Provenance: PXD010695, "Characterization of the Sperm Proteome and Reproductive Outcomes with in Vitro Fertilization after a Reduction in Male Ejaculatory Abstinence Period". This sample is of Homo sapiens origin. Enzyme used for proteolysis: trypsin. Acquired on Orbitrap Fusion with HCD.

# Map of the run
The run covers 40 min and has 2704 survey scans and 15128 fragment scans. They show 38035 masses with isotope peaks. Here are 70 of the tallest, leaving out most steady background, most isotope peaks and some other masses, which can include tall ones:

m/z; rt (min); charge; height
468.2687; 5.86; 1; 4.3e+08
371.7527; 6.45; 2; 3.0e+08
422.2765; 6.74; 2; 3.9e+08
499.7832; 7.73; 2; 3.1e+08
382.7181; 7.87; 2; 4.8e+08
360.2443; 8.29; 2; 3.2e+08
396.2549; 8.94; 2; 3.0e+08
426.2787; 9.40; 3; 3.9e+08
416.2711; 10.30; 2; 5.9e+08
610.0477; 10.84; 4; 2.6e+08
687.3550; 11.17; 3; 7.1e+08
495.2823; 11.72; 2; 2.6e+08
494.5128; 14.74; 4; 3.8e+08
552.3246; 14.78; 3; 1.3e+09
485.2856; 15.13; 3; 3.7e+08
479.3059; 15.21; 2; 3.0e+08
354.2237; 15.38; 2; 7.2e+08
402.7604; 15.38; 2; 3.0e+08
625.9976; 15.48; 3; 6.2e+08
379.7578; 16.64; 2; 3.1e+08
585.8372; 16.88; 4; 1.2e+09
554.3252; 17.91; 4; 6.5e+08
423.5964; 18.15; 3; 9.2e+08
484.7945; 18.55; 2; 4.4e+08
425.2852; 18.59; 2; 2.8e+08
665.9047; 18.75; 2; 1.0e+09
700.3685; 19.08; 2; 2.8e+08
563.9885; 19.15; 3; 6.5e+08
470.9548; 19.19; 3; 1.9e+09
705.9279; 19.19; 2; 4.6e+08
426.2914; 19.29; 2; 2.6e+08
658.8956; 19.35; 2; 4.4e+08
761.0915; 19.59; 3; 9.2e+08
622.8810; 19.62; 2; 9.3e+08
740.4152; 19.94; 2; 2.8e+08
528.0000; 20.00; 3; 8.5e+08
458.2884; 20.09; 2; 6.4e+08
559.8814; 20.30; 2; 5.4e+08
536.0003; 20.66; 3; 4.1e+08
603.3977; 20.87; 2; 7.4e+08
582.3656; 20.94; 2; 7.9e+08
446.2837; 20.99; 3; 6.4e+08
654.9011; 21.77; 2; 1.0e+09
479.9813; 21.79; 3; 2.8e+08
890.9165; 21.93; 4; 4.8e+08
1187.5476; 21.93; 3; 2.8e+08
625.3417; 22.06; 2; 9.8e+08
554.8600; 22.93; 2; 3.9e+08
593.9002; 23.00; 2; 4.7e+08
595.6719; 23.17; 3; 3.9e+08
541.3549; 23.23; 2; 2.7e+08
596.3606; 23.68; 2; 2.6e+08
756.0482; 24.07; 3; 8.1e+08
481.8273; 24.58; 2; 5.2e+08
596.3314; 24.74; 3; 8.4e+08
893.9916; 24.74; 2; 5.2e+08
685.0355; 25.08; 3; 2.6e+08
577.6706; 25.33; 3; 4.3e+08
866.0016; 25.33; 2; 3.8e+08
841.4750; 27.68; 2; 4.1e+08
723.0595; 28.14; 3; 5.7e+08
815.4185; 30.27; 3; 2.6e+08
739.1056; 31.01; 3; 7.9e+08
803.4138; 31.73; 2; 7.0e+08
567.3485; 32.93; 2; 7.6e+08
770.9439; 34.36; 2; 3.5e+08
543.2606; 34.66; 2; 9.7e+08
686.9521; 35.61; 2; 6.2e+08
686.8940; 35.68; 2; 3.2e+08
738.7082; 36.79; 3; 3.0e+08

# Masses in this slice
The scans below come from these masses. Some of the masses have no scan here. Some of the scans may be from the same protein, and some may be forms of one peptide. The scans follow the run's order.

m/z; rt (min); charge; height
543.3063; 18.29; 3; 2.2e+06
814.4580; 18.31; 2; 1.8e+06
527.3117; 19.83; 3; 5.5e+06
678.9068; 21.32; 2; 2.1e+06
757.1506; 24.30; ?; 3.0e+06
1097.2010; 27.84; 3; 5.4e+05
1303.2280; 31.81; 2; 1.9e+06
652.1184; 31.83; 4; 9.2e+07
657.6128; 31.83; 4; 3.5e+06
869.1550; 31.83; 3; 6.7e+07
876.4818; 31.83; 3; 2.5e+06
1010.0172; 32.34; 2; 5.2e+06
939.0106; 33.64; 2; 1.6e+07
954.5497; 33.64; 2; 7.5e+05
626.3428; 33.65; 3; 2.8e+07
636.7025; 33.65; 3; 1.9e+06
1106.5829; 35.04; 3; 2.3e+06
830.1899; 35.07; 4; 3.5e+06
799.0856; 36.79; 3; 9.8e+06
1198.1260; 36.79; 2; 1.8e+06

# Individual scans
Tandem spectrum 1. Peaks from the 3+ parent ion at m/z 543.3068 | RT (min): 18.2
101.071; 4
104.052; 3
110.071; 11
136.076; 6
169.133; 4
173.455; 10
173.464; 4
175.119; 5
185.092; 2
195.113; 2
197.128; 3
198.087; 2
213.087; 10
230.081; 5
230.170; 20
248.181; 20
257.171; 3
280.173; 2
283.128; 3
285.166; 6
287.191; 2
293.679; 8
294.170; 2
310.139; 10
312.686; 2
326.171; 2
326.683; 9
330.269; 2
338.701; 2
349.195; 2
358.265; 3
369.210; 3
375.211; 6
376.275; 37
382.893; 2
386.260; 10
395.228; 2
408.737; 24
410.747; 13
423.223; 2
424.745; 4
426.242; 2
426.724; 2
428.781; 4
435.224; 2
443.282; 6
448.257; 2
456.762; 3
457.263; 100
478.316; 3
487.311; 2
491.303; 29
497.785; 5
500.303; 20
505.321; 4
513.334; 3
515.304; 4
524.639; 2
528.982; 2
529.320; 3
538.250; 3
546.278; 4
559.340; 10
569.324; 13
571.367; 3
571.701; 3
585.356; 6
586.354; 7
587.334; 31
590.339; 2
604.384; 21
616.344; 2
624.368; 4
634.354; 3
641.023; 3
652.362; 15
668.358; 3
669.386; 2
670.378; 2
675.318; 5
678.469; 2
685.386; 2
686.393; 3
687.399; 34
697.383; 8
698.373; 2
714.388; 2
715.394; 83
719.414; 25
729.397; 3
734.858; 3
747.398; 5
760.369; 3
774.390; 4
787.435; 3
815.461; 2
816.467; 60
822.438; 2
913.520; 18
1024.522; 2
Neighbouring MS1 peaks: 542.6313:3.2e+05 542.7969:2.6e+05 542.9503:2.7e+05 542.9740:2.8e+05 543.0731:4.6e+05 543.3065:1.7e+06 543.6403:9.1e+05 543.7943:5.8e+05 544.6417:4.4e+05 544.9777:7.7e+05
Fragment assignments: {"376.275": "y1 +K[TMT6plex]", "491.303": "y2 +D", "604.384": "y3 +I", "719.414": "y4 +D", "816.467": "y5 +P", "408.737": "y5²⁺", "913.520": "y6 +P", "457.263": "y6²⁺", "287.191": "b1 +[TMT6plex]-G", "386.260": "b2 +V", "443.282": "b3 +G", "500.303": "b4 +G", "587.334": "b5 +S", "715.394": "b6 +Q", "1024.522": "b9 +PPD", "448.257": "y6-H2O²⁺", "569.324": "b5-H2O", "697.383": "b6-H2O", "698.373": "b6-NH3", "358.265": "a2", "559.340": "a5", "687.399": "a6", "185.092": "internal PD-CO", "195.113": "internal PP", "213.087": "internal PD", "310.139": "internal PPD", "326.171": "internal PDI", "423.223": "internal PPDI", "538.250": "internal PPDID", "101.071": "imm Q", "230.170": "whole tag"}
What it could be:
1. [TMT6plex]-GVGGSQPPDIDK[TMT6plex] [very strong]
Source protein: Aminopeptidase N (ANPEP, P15144)

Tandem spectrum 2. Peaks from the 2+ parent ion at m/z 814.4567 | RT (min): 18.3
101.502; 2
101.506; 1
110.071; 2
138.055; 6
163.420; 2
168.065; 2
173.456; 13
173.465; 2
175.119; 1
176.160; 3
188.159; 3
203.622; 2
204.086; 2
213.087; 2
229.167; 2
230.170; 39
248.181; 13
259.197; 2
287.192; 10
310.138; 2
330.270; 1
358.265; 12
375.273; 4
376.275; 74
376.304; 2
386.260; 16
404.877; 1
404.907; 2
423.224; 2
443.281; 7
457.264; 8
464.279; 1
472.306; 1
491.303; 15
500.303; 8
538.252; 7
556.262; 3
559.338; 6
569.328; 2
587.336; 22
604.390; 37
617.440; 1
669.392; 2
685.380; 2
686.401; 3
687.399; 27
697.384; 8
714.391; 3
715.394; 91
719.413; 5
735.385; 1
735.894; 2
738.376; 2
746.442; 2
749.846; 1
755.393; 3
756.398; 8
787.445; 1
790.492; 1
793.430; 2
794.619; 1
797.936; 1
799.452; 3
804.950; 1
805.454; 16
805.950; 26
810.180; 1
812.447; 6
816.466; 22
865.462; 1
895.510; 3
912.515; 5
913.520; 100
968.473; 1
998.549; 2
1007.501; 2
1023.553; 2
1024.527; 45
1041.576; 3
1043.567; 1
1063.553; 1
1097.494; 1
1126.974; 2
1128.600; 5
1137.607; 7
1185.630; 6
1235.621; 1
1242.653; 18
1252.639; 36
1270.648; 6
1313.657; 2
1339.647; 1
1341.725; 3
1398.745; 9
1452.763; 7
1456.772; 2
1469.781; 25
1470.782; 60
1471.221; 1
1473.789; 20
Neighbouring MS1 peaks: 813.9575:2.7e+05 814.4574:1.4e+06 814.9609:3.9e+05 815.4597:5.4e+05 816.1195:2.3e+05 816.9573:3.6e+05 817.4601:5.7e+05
The same neutral mass as scan 1, in a different charge state and at about the same time. The peaks in common include scan 1's b9, y1, y2, y3, y4, y5, y6 and y6²⁺.
Fragment assignments: {"376.275": "y1 +K[TMT6plex]", "491.303": "y2 +D", "604.390": "y3 +I", "719.413": "y4 +D", "816.466": "y5 +P", "913.520": "y6 +P", "457.264": "y6²⁺", "1041.576": "y7 +Q", "1128.600": "y8 +S", "1185.630": "y9 +G", "1242.653": "y10 +G", "1341.725": "y11 +V", "287.192": "b1 +[TMT6plex]-G", "386.260": "b2 +V", "443.281": "b3 +G", "500.303": "b4 +G", "587.336": "b5 +S", "715.394": "b6 +Q", "812.447": "b7 +P", "1024.527": "b9 +PD", "1137.607": "b10 +I", "1252.639": "b11 +D", "895.510": "y6-H2O", "569.328": "b5-H2O", "697.384": "b6-H2O", "1007.501": "b9-NH3", "1235.621": "b11-NH3", "259.197": "a1", "358.265": "a2", "472.306": "a4", "559.338": "a5", "687.399": "a6", "805.454": "prec-H2O²⁺", "805.950": "prec-NH3²⁺", "213.087": "internal PD", "310.138": "internal PPD", "423.224": "internal PPDI", "538.252": "internal PPDID", "230.170": "whole tag"}
What it could be:
1. [TMT6plex]-GVGGSQPPDIDK[TMT6plex] [very strong]
Source protein: Aminopeptidase N (ANPEP, P15144)

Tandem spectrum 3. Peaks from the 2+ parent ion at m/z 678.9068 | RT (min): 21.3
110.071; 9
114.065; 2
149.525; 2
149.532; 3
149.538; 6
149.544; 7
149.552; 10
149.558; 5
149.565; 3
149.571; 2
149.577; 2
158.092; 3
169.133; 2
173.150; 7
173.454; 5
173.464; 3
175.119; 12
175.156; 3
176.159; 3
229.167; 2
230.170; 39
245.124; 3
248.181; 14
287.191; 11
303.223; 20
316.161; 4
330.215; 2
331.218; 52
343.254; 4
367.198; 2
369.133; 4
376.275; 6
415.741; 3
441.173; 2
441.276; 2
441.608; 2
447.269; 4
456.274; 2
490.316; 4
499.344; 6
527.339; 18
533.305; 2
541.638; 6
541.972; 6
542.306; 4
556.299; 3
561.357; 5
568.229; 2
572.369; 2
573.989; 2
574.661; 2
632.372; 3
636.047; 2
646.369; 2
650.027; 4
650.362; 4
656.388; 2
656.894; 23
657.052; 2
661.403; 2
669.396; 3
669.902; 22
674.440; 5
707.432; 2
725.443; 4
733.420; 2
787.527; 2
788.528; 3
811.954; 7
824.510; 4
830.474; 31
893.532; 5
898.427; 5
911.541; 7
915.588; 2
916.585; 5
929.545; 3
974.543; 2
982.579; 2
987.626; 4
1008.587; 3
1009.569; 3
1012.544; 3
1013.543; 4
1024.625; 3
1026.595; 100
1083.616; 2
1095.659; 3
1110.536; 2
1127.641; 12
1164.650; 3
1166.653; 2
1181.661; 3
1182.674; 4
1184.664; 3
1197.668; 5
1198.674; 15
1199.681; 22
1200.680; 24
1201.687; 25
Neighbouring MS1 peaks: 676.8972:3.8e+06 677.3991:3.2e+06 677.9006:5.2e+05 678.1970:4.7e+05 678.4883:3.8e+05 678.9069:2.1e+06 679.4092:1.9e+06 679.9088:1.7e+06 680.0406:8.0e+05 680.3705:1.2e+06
Fragment assignments: {"175.119": "y1 +R", "533.305": "y5", "632.372": "y6 +V", "733.420": "y7 +T", "830.474": "y8 +P", "415.741": "y8²⁺", "929.545": "y9 +V", "1026.595": "y10 +P", "331.218": "b1 +[TMT6plex]-T", "527.339": "b3 +PV", "725.443": "b5 +PT", "824.510": "b6 +V", "911.541": "b7 +S", "1024.625": "b8 +L", "1095.659": "b9 +A", "158.092": "y1-NH3", "245.124": "y2-NH3", "316.161": "y3-NH3", "456.274": "y9-H2O²⁺", "1008.587": "y10-H2O", "1009.569": "y10-NH3", "707.432": "b5-H2O", "893.532": "b7-H2O", "303.223": "a1", "499.344": "a3", "669.902": "prec-H2O²⁺", "230.170": "whole tag"}
What it could be:
1. [TMT6plex]-TPVPTVSLASR [very strong]
Source protein: IQ domain-containing protein K (IQCK, Q8N0W5)

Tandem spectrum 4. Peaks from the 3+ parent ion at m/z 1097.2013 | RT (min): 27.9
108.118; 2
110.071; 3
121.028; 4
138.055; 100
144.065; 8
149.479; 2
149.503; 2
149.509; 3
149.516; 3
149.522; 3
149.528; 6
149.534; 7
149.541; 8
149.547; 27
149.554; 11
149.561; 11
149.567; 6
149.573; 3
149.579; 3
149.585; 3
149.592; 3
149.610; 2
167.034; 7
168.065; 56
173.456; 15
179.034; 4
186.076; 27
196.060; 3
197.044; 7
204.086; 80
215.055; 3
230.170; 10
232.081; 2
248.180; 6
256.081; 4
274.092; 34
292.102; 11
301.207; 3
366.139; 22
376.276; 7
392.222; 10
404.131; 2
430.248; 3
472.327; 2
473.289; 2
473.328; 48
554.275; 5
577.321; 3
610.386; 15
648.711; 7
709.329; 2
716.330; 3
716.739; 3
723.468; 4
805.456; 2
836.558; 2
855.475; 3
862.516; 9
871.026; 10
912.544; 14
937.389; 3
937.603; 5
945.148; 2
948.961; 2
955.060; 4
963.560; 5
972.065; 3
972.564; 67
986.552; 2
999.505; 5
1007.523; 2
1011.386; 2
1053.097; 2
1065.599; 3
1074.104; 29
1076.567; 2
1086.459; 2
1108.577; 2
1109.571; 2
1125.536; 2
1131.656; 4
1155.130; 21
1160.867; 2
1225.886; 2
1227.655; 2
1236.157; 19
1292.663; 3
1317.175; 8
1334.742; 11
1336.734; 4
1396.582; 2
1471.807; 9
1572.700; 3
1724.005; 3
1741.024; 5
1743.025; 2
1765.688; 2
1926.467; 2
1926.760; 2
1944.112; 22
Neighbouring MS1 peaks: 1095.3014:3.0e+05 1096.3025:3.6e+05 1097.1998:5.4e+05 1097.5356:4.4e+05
Fragment assignments: {"376.276": "y1 +K[TMT6plex]", "473.328": "y2 +P", "610.386": "y3 +H", "723.468": "y4 +I", "836.558": "y5 +L", "937.603": "y6 +T", "301.207": "b1 +[TMT6plex]-A", "430.248": "b2 +E", "577.321": "b3 +F", "1131.656": "b8", "138.055": "HexNAc fragment oxonium", "144.065": "HexNAc fragment oxonium", "168.065": "HexNAc-2H2O oxonium", "186.076": "HexNAc-H2O oxonium", "204.086": "HexNAc oxonium", "274.092": "NeuAc-H2O oxonium", "292.102": "NeuAc oxonium", "366.139": "HexHexNAc oxonium", "648.711": "Y1³⁺", "871.026": "Y0²⁺", "972.564": "Y1²⁺", "1074.104": "Y2²⁺", "1155.130": "Y3²⁺", "1236.157": "Y4²⁺", "1317.175": "Y5²⁺", "1741.024": "Y0", "1944.112": "Y1", "110.071": "imm H", "230.170": "whole tag"}
What it could be:
1. [TMT6plex]-AEFN[Glycan:HexNAc3Hex4NeuAc1]ITLIHPK[TMT6plex] [strong]
Source protein: Aminopeptidase N (ANPEP, P15144)

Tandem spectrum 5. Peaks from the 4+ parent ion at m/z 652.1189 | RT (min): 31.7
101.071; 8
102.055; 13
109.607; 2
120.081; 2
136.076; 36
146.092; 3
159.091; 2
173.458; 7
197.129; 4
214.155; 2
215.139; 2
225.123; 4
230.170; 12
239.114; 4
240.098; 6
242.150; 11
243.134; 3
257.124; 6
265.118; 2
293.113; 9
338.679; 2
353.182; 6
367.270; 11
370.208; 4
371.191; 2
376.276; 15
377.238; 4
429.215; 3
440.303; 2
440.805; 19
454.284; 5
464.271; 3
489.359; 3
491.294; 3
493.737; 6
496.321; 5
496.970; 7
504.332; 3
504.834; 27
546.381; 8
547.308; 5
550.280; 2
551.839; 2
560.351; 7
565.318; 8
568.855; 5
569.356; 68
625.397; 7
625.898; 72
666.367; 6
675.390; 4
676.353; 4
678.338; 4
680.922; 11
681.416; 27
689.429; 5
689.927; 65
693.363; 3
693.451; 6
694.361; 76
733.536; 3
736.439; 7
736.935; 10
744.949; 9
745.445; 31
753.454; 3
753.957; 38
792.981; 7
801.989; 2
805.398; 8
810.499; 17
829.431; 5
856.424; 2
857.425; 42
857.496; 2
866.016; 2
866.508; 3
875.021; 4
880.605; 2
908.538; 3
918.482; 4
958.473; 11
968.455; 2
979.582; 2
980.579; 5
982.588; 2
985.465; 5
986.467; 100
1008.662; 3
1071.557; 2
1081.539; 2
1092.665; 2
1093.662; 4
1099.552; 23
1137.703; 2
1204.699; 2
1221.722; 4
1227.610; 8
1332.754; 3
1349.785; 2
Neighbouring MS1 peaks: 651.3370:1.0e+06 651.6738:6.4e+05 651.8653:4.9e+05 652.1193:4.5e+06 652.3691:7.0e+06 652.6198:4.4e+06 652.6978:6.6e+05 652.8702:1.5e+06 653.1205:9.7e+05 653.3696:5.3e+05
Fragment assignments: {"376.276": "y1 +K[TMT6plex]", "733.536": "y2 +K[TMT6plex]", "367.270": "y2²⁺", "880.605": "y3 +F", "440.805": "y3²⁺", "1008.662": "y4 +Q", "504.834": "y4²⁺", "1137.703": "y5 +E", "569.356": "y5²⁺", "625.898": "y6²⁺ +L", "689.927": "y7²⁺ +Q", "753.957": "y8²⁺ +Q", "810.499": "y9²⁺ +L", "875.021": "y10²⁺ +E", "377.238": "b1 +[TMT6plex]-F", "464.271": "b2 +S", "565.318": "b3 +T", "694.361": "b4 +E", "857.425": "b5 +Y", "986.467": "b6 +E", "1099.552": "b7 +L", "1227.610": "b8 +Q", "496.321": "y4-NH3²⁺", "560.351": "y5-H2O²⁺", "680.922": "y7-H2O²⁺", "681.416": "y7-NH3²⁺", "744.949": "y8-H2O²⁺", "745.445": "y8-NH3²⁺", "801.989": "y9-NH3²⁺", "866.016": "y10-H2O²⁺", "866.508": "y10-NH3²⁺", "547.308": "b3-H2O", "676.353": "b4-H2O", "968.455": "b6-H2O", "1081.539": "b7-H2O", "666.367": "a4", "829.431": "a5", "958.473": "a6", "1071.557": "a7", "214.155": "internal LQ-CO", "215.139": "internal EL-CO", "225.123": "internal EL-H2O", "242.150": "internal LQ", "243.134": "internal EL", "257.124": "internal QQ", "265.118": "internal EY-CO", "293.113": "internal EY", "353.182": "internal ELQ-H2O", "370.208": "internal LQQ", "371.191": "internal ELQ", "101.071": "imm Q", "102.055": "imm E", "120.081": "imm F", "136.076": "imm Y", "230.170": "whole tag"}
What it could be:
1. [TMT6plex]-FSTEYELQQLEQFK[TMT6plex]K[TMT6plex] [very strong]
Source protein: Aminopeptidase N (ANPEP, P15144)

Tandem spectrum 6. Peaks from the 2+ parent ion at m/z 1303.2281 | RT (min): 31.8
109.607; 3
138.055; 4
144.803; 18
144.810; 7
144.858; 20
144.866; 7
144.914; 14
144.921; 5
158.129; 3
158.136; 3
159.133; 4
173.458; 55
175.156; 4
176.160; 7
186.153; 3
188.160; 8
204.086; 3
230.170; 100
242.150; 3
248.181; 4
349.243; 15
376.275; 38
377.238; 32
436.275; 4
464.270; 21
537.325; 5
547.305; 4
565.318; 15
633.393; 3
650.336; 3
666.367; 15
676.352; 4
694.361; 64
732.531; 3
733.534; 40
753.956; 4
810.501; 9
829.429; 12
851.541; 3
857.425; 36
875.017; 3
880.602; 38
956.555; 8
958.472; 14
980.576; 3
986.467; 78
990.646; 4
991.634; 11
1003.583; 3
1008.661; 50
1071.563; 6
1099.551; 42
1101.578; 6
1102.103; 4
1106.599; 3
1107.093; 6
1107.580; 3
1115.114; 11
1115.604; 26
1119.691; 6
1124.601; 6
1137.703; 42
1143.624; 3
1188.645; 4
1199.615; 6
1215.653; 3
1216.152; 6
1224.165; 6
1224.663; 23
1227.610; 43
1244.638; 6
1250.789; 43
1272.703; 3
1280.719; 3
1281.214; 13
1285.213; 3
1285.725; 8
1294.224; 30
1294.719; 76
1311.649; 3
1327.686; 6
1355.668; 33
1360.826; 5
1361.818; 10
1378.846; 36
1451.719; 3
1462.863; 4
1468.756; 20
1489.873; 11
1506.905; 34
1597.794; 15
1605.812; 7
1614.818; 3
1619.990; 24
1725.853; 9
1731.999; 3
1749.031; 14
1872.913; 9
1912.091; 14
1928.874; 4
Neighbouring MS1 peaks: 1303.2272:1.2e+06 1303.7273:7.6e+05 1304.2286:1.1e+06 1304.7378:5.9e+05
The same neutral mass as scan 5, at another charge and at about the same time. Shared peaks include scan 5's y1, y2, y3, y4, y5, y8²⁺, y9²⁺ and y10²⁺.
Fragment assignments: {"376.275": "y1 +K[TMT6plex]", "733.534": "y2 +K[TMT6plex]", "880.602": "y3 +F", "1008.661": "y4 +Q", "1137.703": "y5 +E", "1250.789": "y6 +L", "1378.846": "y7 +Q", "1506.905": "y8 +Q", "753.956": "y8²⁺", "1619.990": "y9 +L", "810.501": "y9²⁺", "1749.031": "y10 +E", "875.017": "y10²⁺", "1912.091": "y11 +Y", "956.555": "y11²⁺", "1115.114": "y14²⁺ +STE", "377.238": "b1 +[TMT6plex]-F", "464.270": "b2 +S", "565.318": "b3 +T", "694.361": "b4 +E", "857.425": "b5 +Y", "986.467": "b6 +E", "1099.551": "b7 +L", "1227.610": "b8 +Q", "1355.668": "b9 +Q", "1468.756": "b10 +L", "1597.794": "b11 +E", "1725.853": "b12 +Q", "1872.913": "b13 +F", "990.646": "y4-H2O", "991.634": "y4-NH3", "1119.691": "y5-H2O", "1360.826": "y7-H2O", "1361.818": "y7-NH3", "1489.873": "y8-NH3", "1731.999": "y10-NH3", "547.305": "b3-H2O", "676.352": "b4-H2O", "1451.719": "b10-NH3", "349.243": "a1", "436.275": "a2", "537.325": "a3", "666.367": "a4", "829.429": "a5", "958.472": "a6", "1071.563": "a7", "1199.615": "a8", "1294.224": "prec-H2O²⁺", "1294.719": "prec-NH3²⁺", "242.150": "internal LQ", "633.393": "internal QFK[TMT6plex]", "230.170": "whole tag"}
What it could be:
1. [TMT6plex]-FSTEYELQQLEQFK[TMT6plex]K[TMT6plex] [very strong]
Source protein: Aminopeptidase N (ANPEP, P15144)

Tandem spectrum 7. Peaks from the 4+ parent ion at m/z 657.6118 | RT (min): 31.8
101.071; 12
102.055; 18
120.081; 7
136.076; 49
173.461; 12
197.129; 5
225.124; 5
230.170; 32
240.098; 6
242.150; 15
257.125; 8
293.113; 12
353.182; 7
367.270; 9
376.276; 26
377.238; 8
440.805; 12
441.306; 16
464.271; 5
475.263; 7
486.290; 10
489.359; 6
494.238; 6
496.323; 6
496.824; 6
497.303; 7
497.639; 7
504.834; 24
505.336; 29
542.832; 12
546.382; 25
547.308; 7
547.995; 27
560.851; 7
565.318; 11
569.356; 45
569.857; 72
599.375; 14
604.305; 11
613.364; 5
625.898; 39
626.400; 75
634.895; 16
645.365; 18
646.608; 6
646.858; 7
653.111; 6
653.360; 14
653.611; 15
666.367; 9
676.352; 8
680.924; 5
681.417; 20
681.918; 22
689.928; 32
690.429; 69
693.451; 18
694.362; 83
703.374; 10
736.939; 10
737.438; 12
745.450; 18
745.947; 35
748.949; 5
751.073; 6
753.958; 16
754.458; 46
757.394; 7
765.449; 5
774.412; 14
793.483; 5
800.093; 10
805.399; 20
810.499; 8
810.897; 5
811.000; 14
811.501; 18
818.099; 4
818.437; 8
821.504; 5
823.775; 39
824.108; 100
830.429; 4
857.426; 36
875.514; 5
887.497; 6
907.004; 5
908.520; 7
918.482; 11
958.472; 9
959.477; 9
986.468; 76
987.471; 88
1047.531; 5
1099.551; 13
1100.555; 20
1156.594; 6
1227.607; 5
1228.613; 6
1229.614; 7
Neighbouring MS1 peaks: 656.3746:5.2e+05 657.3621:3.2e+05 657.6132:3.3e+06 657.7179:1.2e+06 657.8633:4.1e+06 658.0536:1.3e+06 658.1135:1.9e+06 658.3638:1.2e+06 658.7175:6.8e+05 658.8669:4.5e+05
Fragment assignments: no ion series assigned
What it could be: no peptide assigned

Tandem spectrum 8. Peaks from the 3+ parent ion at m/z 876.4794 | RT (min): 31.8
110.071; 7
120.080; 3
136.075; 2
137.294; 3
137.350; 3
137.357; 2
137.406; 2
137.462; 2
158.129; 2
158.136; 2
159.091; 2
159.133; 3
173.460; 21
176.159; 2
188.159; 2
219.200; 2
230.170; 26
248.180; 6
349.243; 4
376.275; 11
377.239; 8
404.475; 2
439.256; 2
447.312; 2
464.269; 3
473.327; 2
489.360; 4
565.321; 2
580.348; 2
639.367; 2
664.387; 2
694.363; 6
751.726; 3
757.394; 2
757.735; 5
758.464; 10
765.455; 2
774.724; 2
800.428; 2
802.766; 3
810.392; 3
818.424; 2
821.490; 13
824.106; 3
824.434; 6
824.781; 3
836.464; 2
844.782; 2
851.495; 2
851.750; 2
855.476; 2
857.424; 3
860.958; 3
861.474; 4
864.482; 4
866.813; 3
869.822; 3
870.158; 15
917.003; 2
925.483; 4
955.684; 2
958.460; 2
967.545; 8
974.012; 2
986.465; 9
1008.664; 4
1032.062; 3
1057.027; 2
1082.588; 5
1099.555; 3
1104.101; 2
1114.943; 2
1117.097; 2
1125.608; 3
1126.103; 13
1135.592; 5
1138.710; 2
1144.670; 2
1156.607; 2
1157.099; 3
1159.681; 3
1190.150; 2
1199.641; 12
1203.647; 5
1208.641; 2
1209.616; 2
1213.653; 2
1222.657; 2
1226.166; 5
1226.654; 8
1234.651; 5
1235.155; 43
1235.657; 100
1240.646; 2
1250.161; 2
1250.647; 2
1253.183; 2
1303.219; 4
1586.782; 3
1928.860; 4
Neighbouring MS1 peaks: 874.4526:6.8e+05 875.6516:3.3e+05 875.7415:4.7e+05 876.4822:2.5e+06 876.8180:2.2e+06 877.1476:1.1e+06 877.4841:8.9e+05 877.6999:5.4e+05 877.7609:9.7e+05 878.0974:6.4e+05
Against scan 5, the neutral mass is about 21.97 Da heavier. Recurring here: scan 5's b2, b3, b4, b5, b6, b7, y1 and y4. Moved by the same mass, divided by the ion's charge: scan 5's y5 to 1159.681, y5²⁺ to 580.348, y9²⁺ to 821.490.
Fragment assignments: {"376.275": "y1 +K[TMT6plex]", "1008.664": "y4 +QFK[TMT6plex]", "1159.681": "y5 +E[Cation:Na]", "580.348": "y5²⁺", "821.490": "y9²⁺", "967.545": "y11²⁺ +YE", "1032.062": "y12²⁺ +E", "1082.588": "y13²⁺ +T", "1126.103": "y14²⁺ +S", "377.239": "b1 +[TMT6plex]-F", "464.269": "b2 +S", "565.321": "b3 +T", "694.363": "b4 +E", "857.424": "b5 +Y", "986.465": "b6 +E", "1099.555": "b7 +L", "1117.097": "y14-H2O²⁺", "1209.616": "b8-H2O", "349.243": "a1", "120.080": "imm F", "136.075": "imm Y", "230.170": "whole tag"}
What it could be:
1. [TMT6plex]-FSTEYELQQLEQFK[TMT6plex]K[TMT6plex] plus a sodium ion in place of a proton (+21.982 Da), site not determined [strong]
Source protein: Aminopeptidase N (ANPEP, P15144)

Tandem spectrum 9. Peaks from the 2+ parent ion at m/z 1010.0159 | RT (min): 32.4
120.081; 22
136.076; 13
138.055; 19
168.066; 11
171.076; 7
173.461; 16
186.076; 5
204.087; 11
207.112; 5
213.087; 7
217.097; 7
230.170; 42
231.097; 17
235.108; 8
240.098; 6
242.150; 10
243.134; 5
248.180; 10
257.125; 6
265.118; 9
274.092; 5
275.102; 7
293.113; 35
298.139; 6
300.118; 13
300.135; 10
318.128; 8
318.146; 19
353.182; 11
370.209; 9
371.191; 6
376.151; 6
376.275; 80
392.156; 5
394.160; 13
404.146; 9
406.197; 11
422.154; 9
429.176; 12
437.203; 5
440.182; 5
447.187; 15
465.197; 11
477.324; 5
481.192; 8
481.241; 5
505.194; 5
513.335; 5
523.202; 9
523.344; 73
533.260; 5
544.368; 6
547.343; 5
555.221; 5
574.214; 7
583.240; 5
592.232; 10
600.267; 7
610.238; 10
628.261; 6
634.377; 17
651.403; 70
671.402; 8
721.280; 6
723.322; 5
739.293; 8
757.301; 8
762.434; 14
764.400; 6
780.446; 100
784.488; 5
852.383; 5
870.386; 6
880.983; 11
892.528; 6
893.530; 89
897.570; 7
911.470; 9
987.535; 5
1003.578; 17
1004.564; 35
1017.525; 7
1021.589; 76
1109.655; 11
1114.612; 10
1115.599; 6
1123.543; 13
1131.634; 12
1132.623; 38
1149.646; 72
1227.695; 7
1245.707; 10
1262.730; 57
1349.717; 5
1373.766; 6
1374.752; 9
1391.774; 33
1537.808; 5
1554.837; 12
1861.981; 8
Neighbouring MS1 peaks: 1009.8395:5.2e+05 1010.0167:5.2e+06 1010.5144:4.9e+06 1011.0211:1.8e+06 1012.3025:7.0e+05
Fragment assignments: {"376.275": "y1 +K[TMT6plex]", "523.344": "y2 +F", "651.403": "y3 +Q", "780.446": "y4 +E", "893.530": "y5 +L", "1021.589": "y6 +Q", "1149.646": "y7 +Q", "1262.730": "y8 +L", "1391.774": "y9 +E", "1554.837": "y10 +Y", "235.108": "b2 +FS", "465.197": "b4 +TE", "628.261": "b5 +Y", "757.301": "b6 +E", "870.386": "b7 +L", "634.377": "y3-NH3", "762.434": "y4-H2O", "1003.578": "y6-H2O", "1004.564": "y6-NH3", "1131.634": "y7-H2O", "1132.623": "y7-NH3", "1245.707": "y8-NH3", "1373.766": "y9-H2O", "1374.752": "y9-NH3", "1537.808": "y10-NH3", "217.097": "b2-H2O", "318.146": "b3-H2O", "447.187": "b4-H2O", "739.293": "b6-H2O", "852.383": "b7-H2O", "207.112": "a2", "437.203": "a4", "600.267": "a5", "213.087": "internal TE-H2O", "231.097": "internal TE", "242.150": "internal LQ", "243.134": "internal EL", "257.125": "internal QQ", "265.118": "internal EY-CO", "275.102": "internal EY-H2O", "293.113": "internal EY", "300.118": "internal STE-H2O", "318.128": "internal STE", "353.182": "internal ELQ-H2O", "370.209": "internal LQQ", "371.191": "internal ELQ", "376.151": "internal TEY-H2O", "394.160": "internal TEY", "404.146": "internal EYE-H2O", "406.197": "internal YEL", "422.154": "internal EYE", "481.192": "internal STEY", "523.202": "internal TEYE", "120.081": "imm F", "136.076": "imm Y", "230.170": "whole tag"}
What it could be:
1. FSTEYELQQLEQFK[TMT6plex] [very strong]
Source protein: Aminopeptidase N (ANPEP, P15144)

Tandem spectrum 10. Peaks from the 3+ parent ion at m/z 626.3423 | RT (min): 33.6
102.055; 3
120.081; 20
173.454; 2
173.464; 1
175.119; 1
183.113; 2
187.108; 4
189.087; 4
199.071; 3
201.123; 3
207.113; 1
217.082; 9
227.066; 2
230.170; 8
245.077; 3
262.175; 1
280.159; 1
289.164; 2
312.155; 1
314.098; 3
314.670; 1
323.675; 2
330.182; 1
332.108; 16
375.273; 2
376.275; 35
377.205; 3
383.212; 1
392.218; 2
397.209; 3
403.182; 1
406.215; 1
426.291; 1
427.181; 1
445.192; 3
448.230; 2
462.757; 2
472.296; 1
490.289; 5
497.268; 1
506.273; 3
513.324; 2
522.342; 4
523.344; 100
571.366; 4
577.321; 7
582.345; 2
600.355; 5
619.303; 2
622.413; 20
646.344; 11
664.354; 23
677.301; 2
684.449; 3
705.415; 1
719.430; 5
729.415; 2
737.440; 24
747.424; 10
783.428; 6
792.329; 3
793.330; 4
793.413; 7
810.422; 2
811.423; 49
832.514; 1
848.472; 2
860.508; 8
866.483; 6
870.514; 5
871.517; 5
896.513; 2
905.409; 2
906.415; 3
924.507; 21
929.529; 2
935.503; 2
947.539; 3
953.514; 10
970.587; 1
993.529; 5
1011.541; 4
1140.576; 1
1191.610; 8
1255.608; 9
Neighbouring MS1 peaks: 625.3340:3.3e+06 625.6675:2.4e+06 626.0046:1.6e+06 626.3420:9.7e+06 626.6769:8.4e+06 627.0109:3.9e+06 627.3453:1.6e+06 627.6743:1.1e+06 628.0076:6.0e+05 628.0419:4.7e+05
Fragment assignments: {"376.275": "y1 +K[TMT6plex]", "523.344": "y2 +F", "262.175": "y2²⁺", "622.413": "y3 +V", "737.440": "y4 +D", "866.483": "y5 +E", "953.514": "y6 +S", "377.205": "b1 +[TMT6plex]-M[Oxidation]", "490.289": "b2 +L", "577.321": "b3 +S", "664.354": "b4 +S", "811.423": "b5 +F", "924.507": "b6 +L", "1011.541": "b7 +S", "1140.576": "b8 +E", "1255.608": "b9 +D", "719.430": "y4-H2O", "848.472": "y5-H2O", "935.503": "y6-H2O", "426.291": "b2-CH4SO", "513.324": "b3-CH4SO", "600.355": "b4-CH4SO", "646.344": "b4-H2O", "747.424": "b5-CH4SO", "793.413": "b5-H2O", "860.508": "b6-CH4SO", "947.539": "b7-CH4SO", "993.529": "b7-H2O", "1191.610": "b9-CH4SO", "783.428": "a5", "896.513": "a6", "183.113": "internal LS-H2O", "189.087": "internal SE-CO", "199.071": "internal SE-H2O", "201.123": "internal LS", "217.082": "internal SE", "227.066": "internal ED-H2O", "245.077": "internal ED", "314.098": "internal SED-H2O", "332.108": "internal SED", "445.192": "internal LSED", "102.055": "imm E", "120.081": "imm F", "230.170": "whole tag"}
What it could be:
1. [TMT6plex]-M[Oxidation]LSSFLSEDVFK[TMT6plex] [very strong]
Source protein: Aminopeptidase N (ANPEP, P15144)

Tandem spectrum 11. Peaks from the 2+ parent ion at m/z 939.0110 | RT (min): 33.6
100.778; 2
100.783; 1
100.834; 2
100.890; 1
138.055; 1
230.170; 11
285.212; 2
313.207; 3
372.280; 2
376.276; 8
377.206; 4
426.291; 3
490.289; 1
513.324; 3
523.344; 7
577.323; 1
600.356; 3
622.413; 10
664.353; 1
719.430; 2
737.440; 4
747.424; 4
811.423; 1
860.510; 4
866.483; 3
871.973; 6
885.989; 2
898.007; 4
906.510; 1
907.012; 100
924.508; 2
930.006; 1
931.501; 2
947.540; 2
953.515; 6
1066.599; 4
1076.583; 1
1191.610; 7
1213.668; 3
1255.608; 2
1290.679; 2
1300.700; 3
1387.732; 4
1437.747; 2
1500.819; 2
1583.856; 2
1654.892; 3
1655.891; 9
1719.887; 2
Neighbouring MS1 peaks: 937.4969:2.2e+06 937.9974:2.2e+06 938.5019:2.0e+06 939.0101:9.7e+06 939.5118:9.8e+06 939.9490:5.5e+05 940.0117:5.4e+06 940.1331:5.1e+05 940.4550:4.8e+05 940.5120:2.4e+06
The same neutral mass as scan 10, in a different charge state and at about the same time. Recurring here: scan 10's b6, b9, y1, y2, y3, y4, y5 and y6.
Fragment assignments: {"376.276": "y1 +K[TMT6plex]", "523.344": "y2 +F", "622.413": "y3 +V", "737.440": "y4 +D", "866.483": "y5 +E", "953.515": "y6 +S", "1066.599": "y7 +L", "1213.668": "y8 +F", "1300.700": "y9 +S", "1387.732": "y10 +S", "1500.819": "y11 +L", "377.206": "b1 +[TMT6plex]-M[Oxidation]", "490.289": "b2 +L", "577.323": "b3 +S", "664.353": "b4 +S", "811.423": "b5 +F", "924.508": "b6 +L", "1255.608": "b9 +SED", "719.430": "y4-H2O", "426.291": "b2-CH4SO", "513.324": "b3-CH4SO", "600.356": "b4-CH4SO", "747.424": "b5-CH4SO", "860.510": "b6-CH4SO", "947.540": "b7-CH4SO", "1076.583": "b8-CH4SO", "1191.610": "b9-CH4SO", "1290.679": "b10-CH4SO", "1437.747": "b11-CH4SO", "907.012": "prec-CH4SO²⁺", "930.006": "prec-H2O²⁺", "230.170": "whole tag"}
What it could be:
1. [TMT6plex]-M[Oxidation]LSSFLSEDVFK[TMT6plex] [very strong]
Source protein: Aminopeptidase N (ANPEP, P15144)

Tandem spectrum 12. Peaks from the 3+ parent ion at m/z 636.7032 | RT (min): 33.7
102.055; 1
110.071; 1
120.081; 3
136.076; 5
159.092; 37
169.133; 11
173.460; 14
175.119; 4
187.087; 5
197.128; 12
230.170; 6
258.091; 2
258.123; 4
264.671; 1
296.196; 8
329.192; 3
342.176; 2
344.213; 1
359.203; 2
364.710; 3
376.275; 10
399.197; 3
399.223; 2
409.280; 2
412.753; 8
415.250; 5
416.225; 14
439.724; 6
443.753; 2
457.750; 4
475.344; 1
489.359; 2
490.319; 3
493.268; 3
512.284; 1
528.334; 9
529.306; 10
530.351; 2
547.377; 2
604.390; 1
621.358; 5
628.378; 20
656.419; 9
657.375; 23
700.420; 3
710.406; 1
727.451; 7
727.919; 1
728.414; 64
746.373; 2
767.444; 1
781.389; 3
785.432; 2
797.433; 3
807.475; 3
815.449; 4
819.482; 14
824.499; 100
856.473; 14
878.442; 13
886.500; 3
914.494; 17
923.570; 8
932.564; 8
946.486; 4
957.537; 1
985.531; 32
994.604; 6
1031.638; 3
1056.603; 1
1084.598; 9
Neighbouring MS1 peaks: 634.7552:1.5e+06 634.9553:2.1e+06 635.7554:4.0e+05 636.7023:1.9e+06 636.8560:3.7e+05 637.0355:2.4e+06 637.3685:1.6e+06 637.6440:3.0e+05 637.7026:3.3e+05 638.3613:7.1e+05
Fragment assignments: {"175.119": "y1 +R", "359.203": "y3 +PS", "416.225": "y4 +G", "529.306": "y5 +L", "628.378": "y6 +V", "727.451": "y7 +V", "824.499": "y8 +P", "412.753": "y8²⁺", "923.570": "y9 +V", "994.604": "y10 +A", "344.213": "b1 +[TMT6plex]-N", "415.250": "b2 +A", "528.334": "b3 +L", "657.375": "b4 +E", "728.414": "b5 +A", "914.494": "b6 +W", "985.531": "b7 +A", "1084.598": "b8 +V", "342.176": "y3-NH3", "399.197": "y4-NH3", "512.284": "y5-NH3", "807.475": "y8-NH3", "710.406": "b5-H2O", "700.420": "a5", "886.500": "a6", "957.537": "a7", "1056.603": "a8", "169.133": "internal VP-CO", "197.128": "internal VP", "258.123": "internal AW", "296.196": "internal VPV", "409.280": "internal PVVL", "102.055": "imm E", "159.092": "imm W", "230.170": "whole tag"}
What it could be:
1. [TMT6plex]-NALEAWAVPVVLGPSR [very strong]
Source protein: 3-galactosyl-N-acetylglucosaminide 4-alpha-L-fucosyltransferase FUT3 (FUT3, P21217) (or a close relative)

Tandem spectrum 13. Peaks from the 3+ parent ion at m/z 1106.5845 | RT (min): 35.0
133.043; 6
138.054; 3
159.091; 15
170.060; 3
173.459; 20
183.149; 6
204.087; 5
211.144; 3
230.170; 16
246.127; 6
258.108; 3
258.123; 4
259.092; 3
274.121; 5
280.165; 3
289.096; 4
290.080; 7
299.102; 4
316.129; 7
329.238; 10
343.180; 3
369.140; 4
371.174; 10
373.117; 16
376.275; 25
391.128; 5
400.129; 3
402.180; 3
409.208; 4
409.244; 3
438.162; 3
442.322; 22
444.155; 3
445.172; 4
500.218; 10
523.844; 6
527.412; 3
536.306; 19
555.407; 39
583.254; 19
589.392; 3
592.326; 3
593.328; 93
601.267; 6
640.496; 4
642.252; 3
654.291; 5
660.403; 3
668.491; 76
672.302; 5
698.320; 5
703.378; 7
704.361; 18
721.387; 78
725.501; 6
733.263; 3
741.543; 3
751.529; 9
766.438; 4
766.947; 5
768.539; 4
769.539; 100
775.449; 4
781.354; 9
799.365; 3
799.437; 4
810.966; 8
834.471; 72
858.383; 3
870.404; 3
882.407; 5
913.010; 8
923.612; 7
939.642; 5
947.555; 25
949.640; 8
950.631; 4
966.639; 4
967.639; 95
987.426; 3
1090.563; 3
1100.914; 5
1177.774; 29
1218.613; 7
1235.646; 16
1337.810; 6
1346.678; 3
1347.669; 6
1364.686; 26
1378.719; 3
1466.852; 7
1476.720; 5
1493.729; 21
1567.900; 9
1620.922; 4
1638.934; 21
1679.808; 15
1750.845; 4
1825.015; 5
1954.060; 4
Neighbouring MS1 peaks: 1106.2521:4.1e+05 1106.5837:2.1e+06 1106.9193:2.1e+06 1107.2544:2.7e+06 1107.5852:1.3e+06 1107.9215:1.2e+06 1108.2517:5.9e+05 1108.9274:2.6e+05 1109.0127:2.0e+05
Fragment assignments: {"376.275": "y1 +K[TMT6plex]", "536.306": "y2 +C[Carbamidomethyl]", "593.328": "y3 +G", "721.387": "y4 +Q", "834.471": "y5 +I", "947.555": "y6 +I", "1235.646": "y8 +QC[Carbamidomethyl]", "1364.686": "y9 +E", "1493.729": "y10 +E", "1679.808": "y11 +W", "1750.845": "y12 +A", "329.238": "b1 +[TMT6plex]-V", "442.322": "b2 +I", "555.407": "b3 +L", "668.491": "b4 +I", "769.539": "b5 +T", "967.639": "b7 +PT", "1177.774": "b9 +PL", "1337.810": "b10 +C[Carbamidomethyl]", "1466.852": "b11 +E", "1567.900": "b12 +T", "1638.934": "b13 +A", "1825.015": "b14 +W", "1954.060": "b15 +E", "703.378": "y4-H2O", "704.361": "y4-NH3", "1090.563": "y7-NH3", "1218.613": "y8-NH3", "1346.678": "y9-H2O", "1347.669": "y9-NH3", "751.529": "b5-H2O", "1620.922": "b13-H2O", "527.412": "a3", "640.496": "a4", "741.543": "a5", "939.642": "a7", "1100.914": "prec-NH3³⁺", "183.149": "internal PL-CO", "211.144": "internal PL", "246.127": "internal LC[Carbamidomethyl]-CO", "258.108": "internal EQ", "258.123": "internal AW", "259.092": "internal EE", "274.121": "internal LC[Carbamidomethyl]", "289.096": "internal QC[Carbamidomethyl]", "290.080": "internal C[Carbamidomethyl]E", "316.129": "internal WE", "371.174": "internal PLC[Carbamidomethyl]", "373.117": "internal C[Carbamidomethyl]ET-H2O", "391.128": "internal C[Carbamidomethyl]ET", "402.180": "internal QC[Carbamidomethyl]I", "409.244": "internal PTPL", "445.172": "internal WEE", "500.218": "internal PLC[Carbamidomethyl]E", "601.267": "internal PLC[Carbamidomethyl]ET", "672.302": "internal PLC[Carbamidomethyl]ETA", "698.320": "internal PTPLC[Carbamidomethyl]E", "133.043": "imm C(cam)", "159.091": "imm W", "230.170": "whole tag"}
What it could be:
1. [TMT6plex]-VILITPTPLC[Carbamidomethyl]ETAWEEQC[Carbamidomethyl]IIQGC[Carbamidomethyl]K[TMT6plex] [very strong]
Source protein: Isoamyl acetate-hydrolyzing esterase 1 homolog (IAH1, Q2TAA2)

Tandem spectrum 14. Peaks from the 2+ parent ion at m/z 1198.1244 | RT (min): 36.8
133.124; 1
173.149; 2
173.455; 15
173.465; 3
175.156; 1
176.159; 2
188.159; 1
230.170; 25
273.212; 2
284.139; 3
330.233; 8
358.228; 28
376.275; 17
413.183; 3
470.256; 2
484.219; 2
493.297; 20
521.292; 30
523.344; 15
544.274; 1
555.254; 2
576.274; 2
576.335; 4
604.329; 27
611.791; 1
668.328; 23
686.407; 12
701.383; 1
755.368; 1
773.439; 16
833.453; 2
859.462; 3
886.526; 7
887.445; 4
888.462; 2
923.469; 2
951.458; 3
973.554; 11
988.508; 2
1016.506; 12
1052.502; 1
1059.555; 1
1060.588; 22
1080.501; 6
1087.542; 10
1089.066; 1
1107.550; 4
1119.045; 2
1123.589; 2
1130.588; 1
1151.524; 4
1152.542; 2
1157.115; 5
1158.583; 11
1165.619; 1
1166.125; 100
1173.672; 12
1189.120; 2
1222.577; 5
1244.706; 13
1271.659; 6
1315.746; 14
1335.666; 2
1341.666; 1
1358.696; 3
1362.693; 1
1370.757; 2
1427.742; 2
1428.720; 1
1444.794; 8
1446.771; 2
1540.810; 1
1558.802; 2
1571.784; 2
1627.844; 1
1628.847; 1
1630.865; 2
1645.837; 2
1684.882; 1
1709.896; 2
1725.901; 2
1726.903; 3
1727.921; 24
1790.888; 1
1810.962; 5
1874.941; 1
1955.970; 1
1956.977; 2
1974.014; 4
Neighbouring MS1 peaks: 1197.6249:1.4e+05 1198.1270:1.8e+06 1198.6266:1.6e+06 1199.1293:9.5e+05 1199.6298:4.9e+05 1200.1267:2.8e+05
Fragment assignments: {"376.275": "y1 +K[TMT6plex]", "523.344": "y2 +F", "686.407": "y3 +Y", "773.439": "y4 +S", "886.526": "y5 +L", "973.554": "y6 +S", "1060.588": "y7 +S", "1173.672": "y8 +L", "1244.706": "y9 +A", "1315.746": "y10 +A", "1444.794": "y11 +E", "1630.865": "y12 +W", "1727.921": "y13 +P", "1874.941": "y14 +M[Oxidation]", "358.228": "b1 +[TMT6plex]-Q", "521.292": "b2 +Y", "668.328": "b3 +M[Oxidation]", "951.458": "b5 +PW", "1080.501": "b6 +E", "1222.577": "b8 +AA", "1335.666": "b9 +L", "1709.896": "y13-H2O", "1810.962": "y14-CH4SO", "1974.014": "y15-CH4SO", "604.329": "b3-CH4SO", "701.383": "b4-CH4SO", "1016.506": "b6-CH4SO", "1087.542": "b7-CH4SO", "1158.583": "b8-CH4SO", "1271.659": "b9-CH4SO", "1358.696": "b10-CH4SO", "1558.802": "b12-CH4SO", "1645.837": "b13-CH4SO", "1955.970": "b15-CH4SO", "330.233": "a1", "493.297": "a2", "923.469": "a5", "1052.502": "a6", "1166.125": "prec-CH4SO²⁺", "1189.120": "prec-H2O²⁺", "284.139": "internal PW", "413.183": "internal PWE", "484.219": "internal PWEA", "555.254": "internal PWEAA", "230.170": "whole tag", "1956.977": "b15-CH4SO isotope"}
What it could be:
1. [TMT6plex]-QYM[Oxidation]PWEAALSSLSYFK[TMT6plex] [very strong]
Source protein: Aminopeptidase N (ANPEP, P15144)

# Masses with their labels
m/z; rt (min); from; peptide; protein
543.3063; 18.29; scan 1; [TMT6plex]-GVGGSQPPDIDK[TMT6plex]; ANPEP
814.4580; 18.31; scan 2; [TMT6plex]-GVGGSQPPDIDK[TMT6plex]; ANPEP
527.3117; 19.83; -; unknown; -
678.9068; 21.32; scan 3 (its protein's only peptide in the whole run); [TMT6plex]-TPVPTVSLASR; IQCK (rests on one peptide)
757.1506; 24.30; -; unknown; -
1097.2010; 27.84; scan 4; [TMT6plex]-AEFN[Glycan:HexNAc3Hex4NeuAc1]ITLIHPK[TMT6plex]; ANPEP
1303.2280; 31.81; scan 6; [TMT6plex]-FSTEYELQQLEQFK[TMT6plex]K[TMT6plex]; ANPEP
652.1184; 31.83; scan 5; [TMT6plex]-FSTEYELQQLEQFK[TMT6plex]K[TMT6plex]; ANPEP
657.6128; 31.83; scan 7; unknown; -
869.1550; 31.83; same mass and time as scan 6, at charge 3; [TMT6plex]-FSTEYELQQLEQFK[TMT6plex]K[TMT6plex]; ANPEP
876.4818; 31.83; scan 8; [TMT6plex]-FSTEYELQQLEQFK[TMT6plex]K[TMT6plex] + a sodium ion in place of a proton (+21.982 Da) (site open); ANPEP
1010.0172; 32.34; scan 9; FSTEYELQQLEQFK[TMT6plex]; ANPEP
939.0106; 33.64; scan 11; [TMT6plex]-M[Oxidation]LSSFLSEDVFK[TMT6plex]; ANPEP
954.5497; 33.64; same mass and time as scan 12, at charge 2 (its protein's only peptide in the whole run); [TMT6plex]-NALEAWAVPVVLGPSR; FUT3 (or a close relative) (rests on one peptide)
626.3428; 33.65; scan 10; [TMT6plex]-M[Oxidation]LSSFLSEDVFK[TMT6plex]; ANPEP
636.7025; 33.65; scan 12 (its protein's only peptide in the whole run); [TMT6plex]-NALEAWAVPVVLGPSR; FUT3 (or a close relative) (rests on one peptide)
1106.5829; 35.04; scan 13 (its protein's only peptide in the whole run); [TMT6plex]-VILITPTPLC[Carbamidomethyl]ETAWEEQC[Carbamidomethyl]IIQGC[Carbamidomethyl]K[TMT6plex]; IAH1 (rests on one peptide)
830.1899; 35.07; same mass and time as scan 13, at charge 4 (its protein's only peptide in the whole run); [TMT6plex]-VILITPTPLC[Carbamidomethyl]ETAWEEQC[Carbamidomethyl]IIQGC[Carbamidomethyl]K[TMT6plex]; IAH1 (rests on one peptide)
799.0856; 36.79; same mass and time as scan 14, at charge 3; [TMT6plex]-QYM[Oxidation]PWEAALSSLSYFK[TMT6plex]; ANPEP
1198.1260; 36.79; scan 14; [TMT6plex]-QYM[Oxidation]PWEAALSSLSYFK[TMT6plex]; ANPEP

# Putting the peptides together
- Scans 1, 2, 4, 5, 6, 8, 9, 10, 11 and 14: 6 peptides of Aminopeptidase N (ANPEP, P15144). These scans cover residues 141-152, 231-241, 486-497, 691-706 and 909-923 of its 967 residues.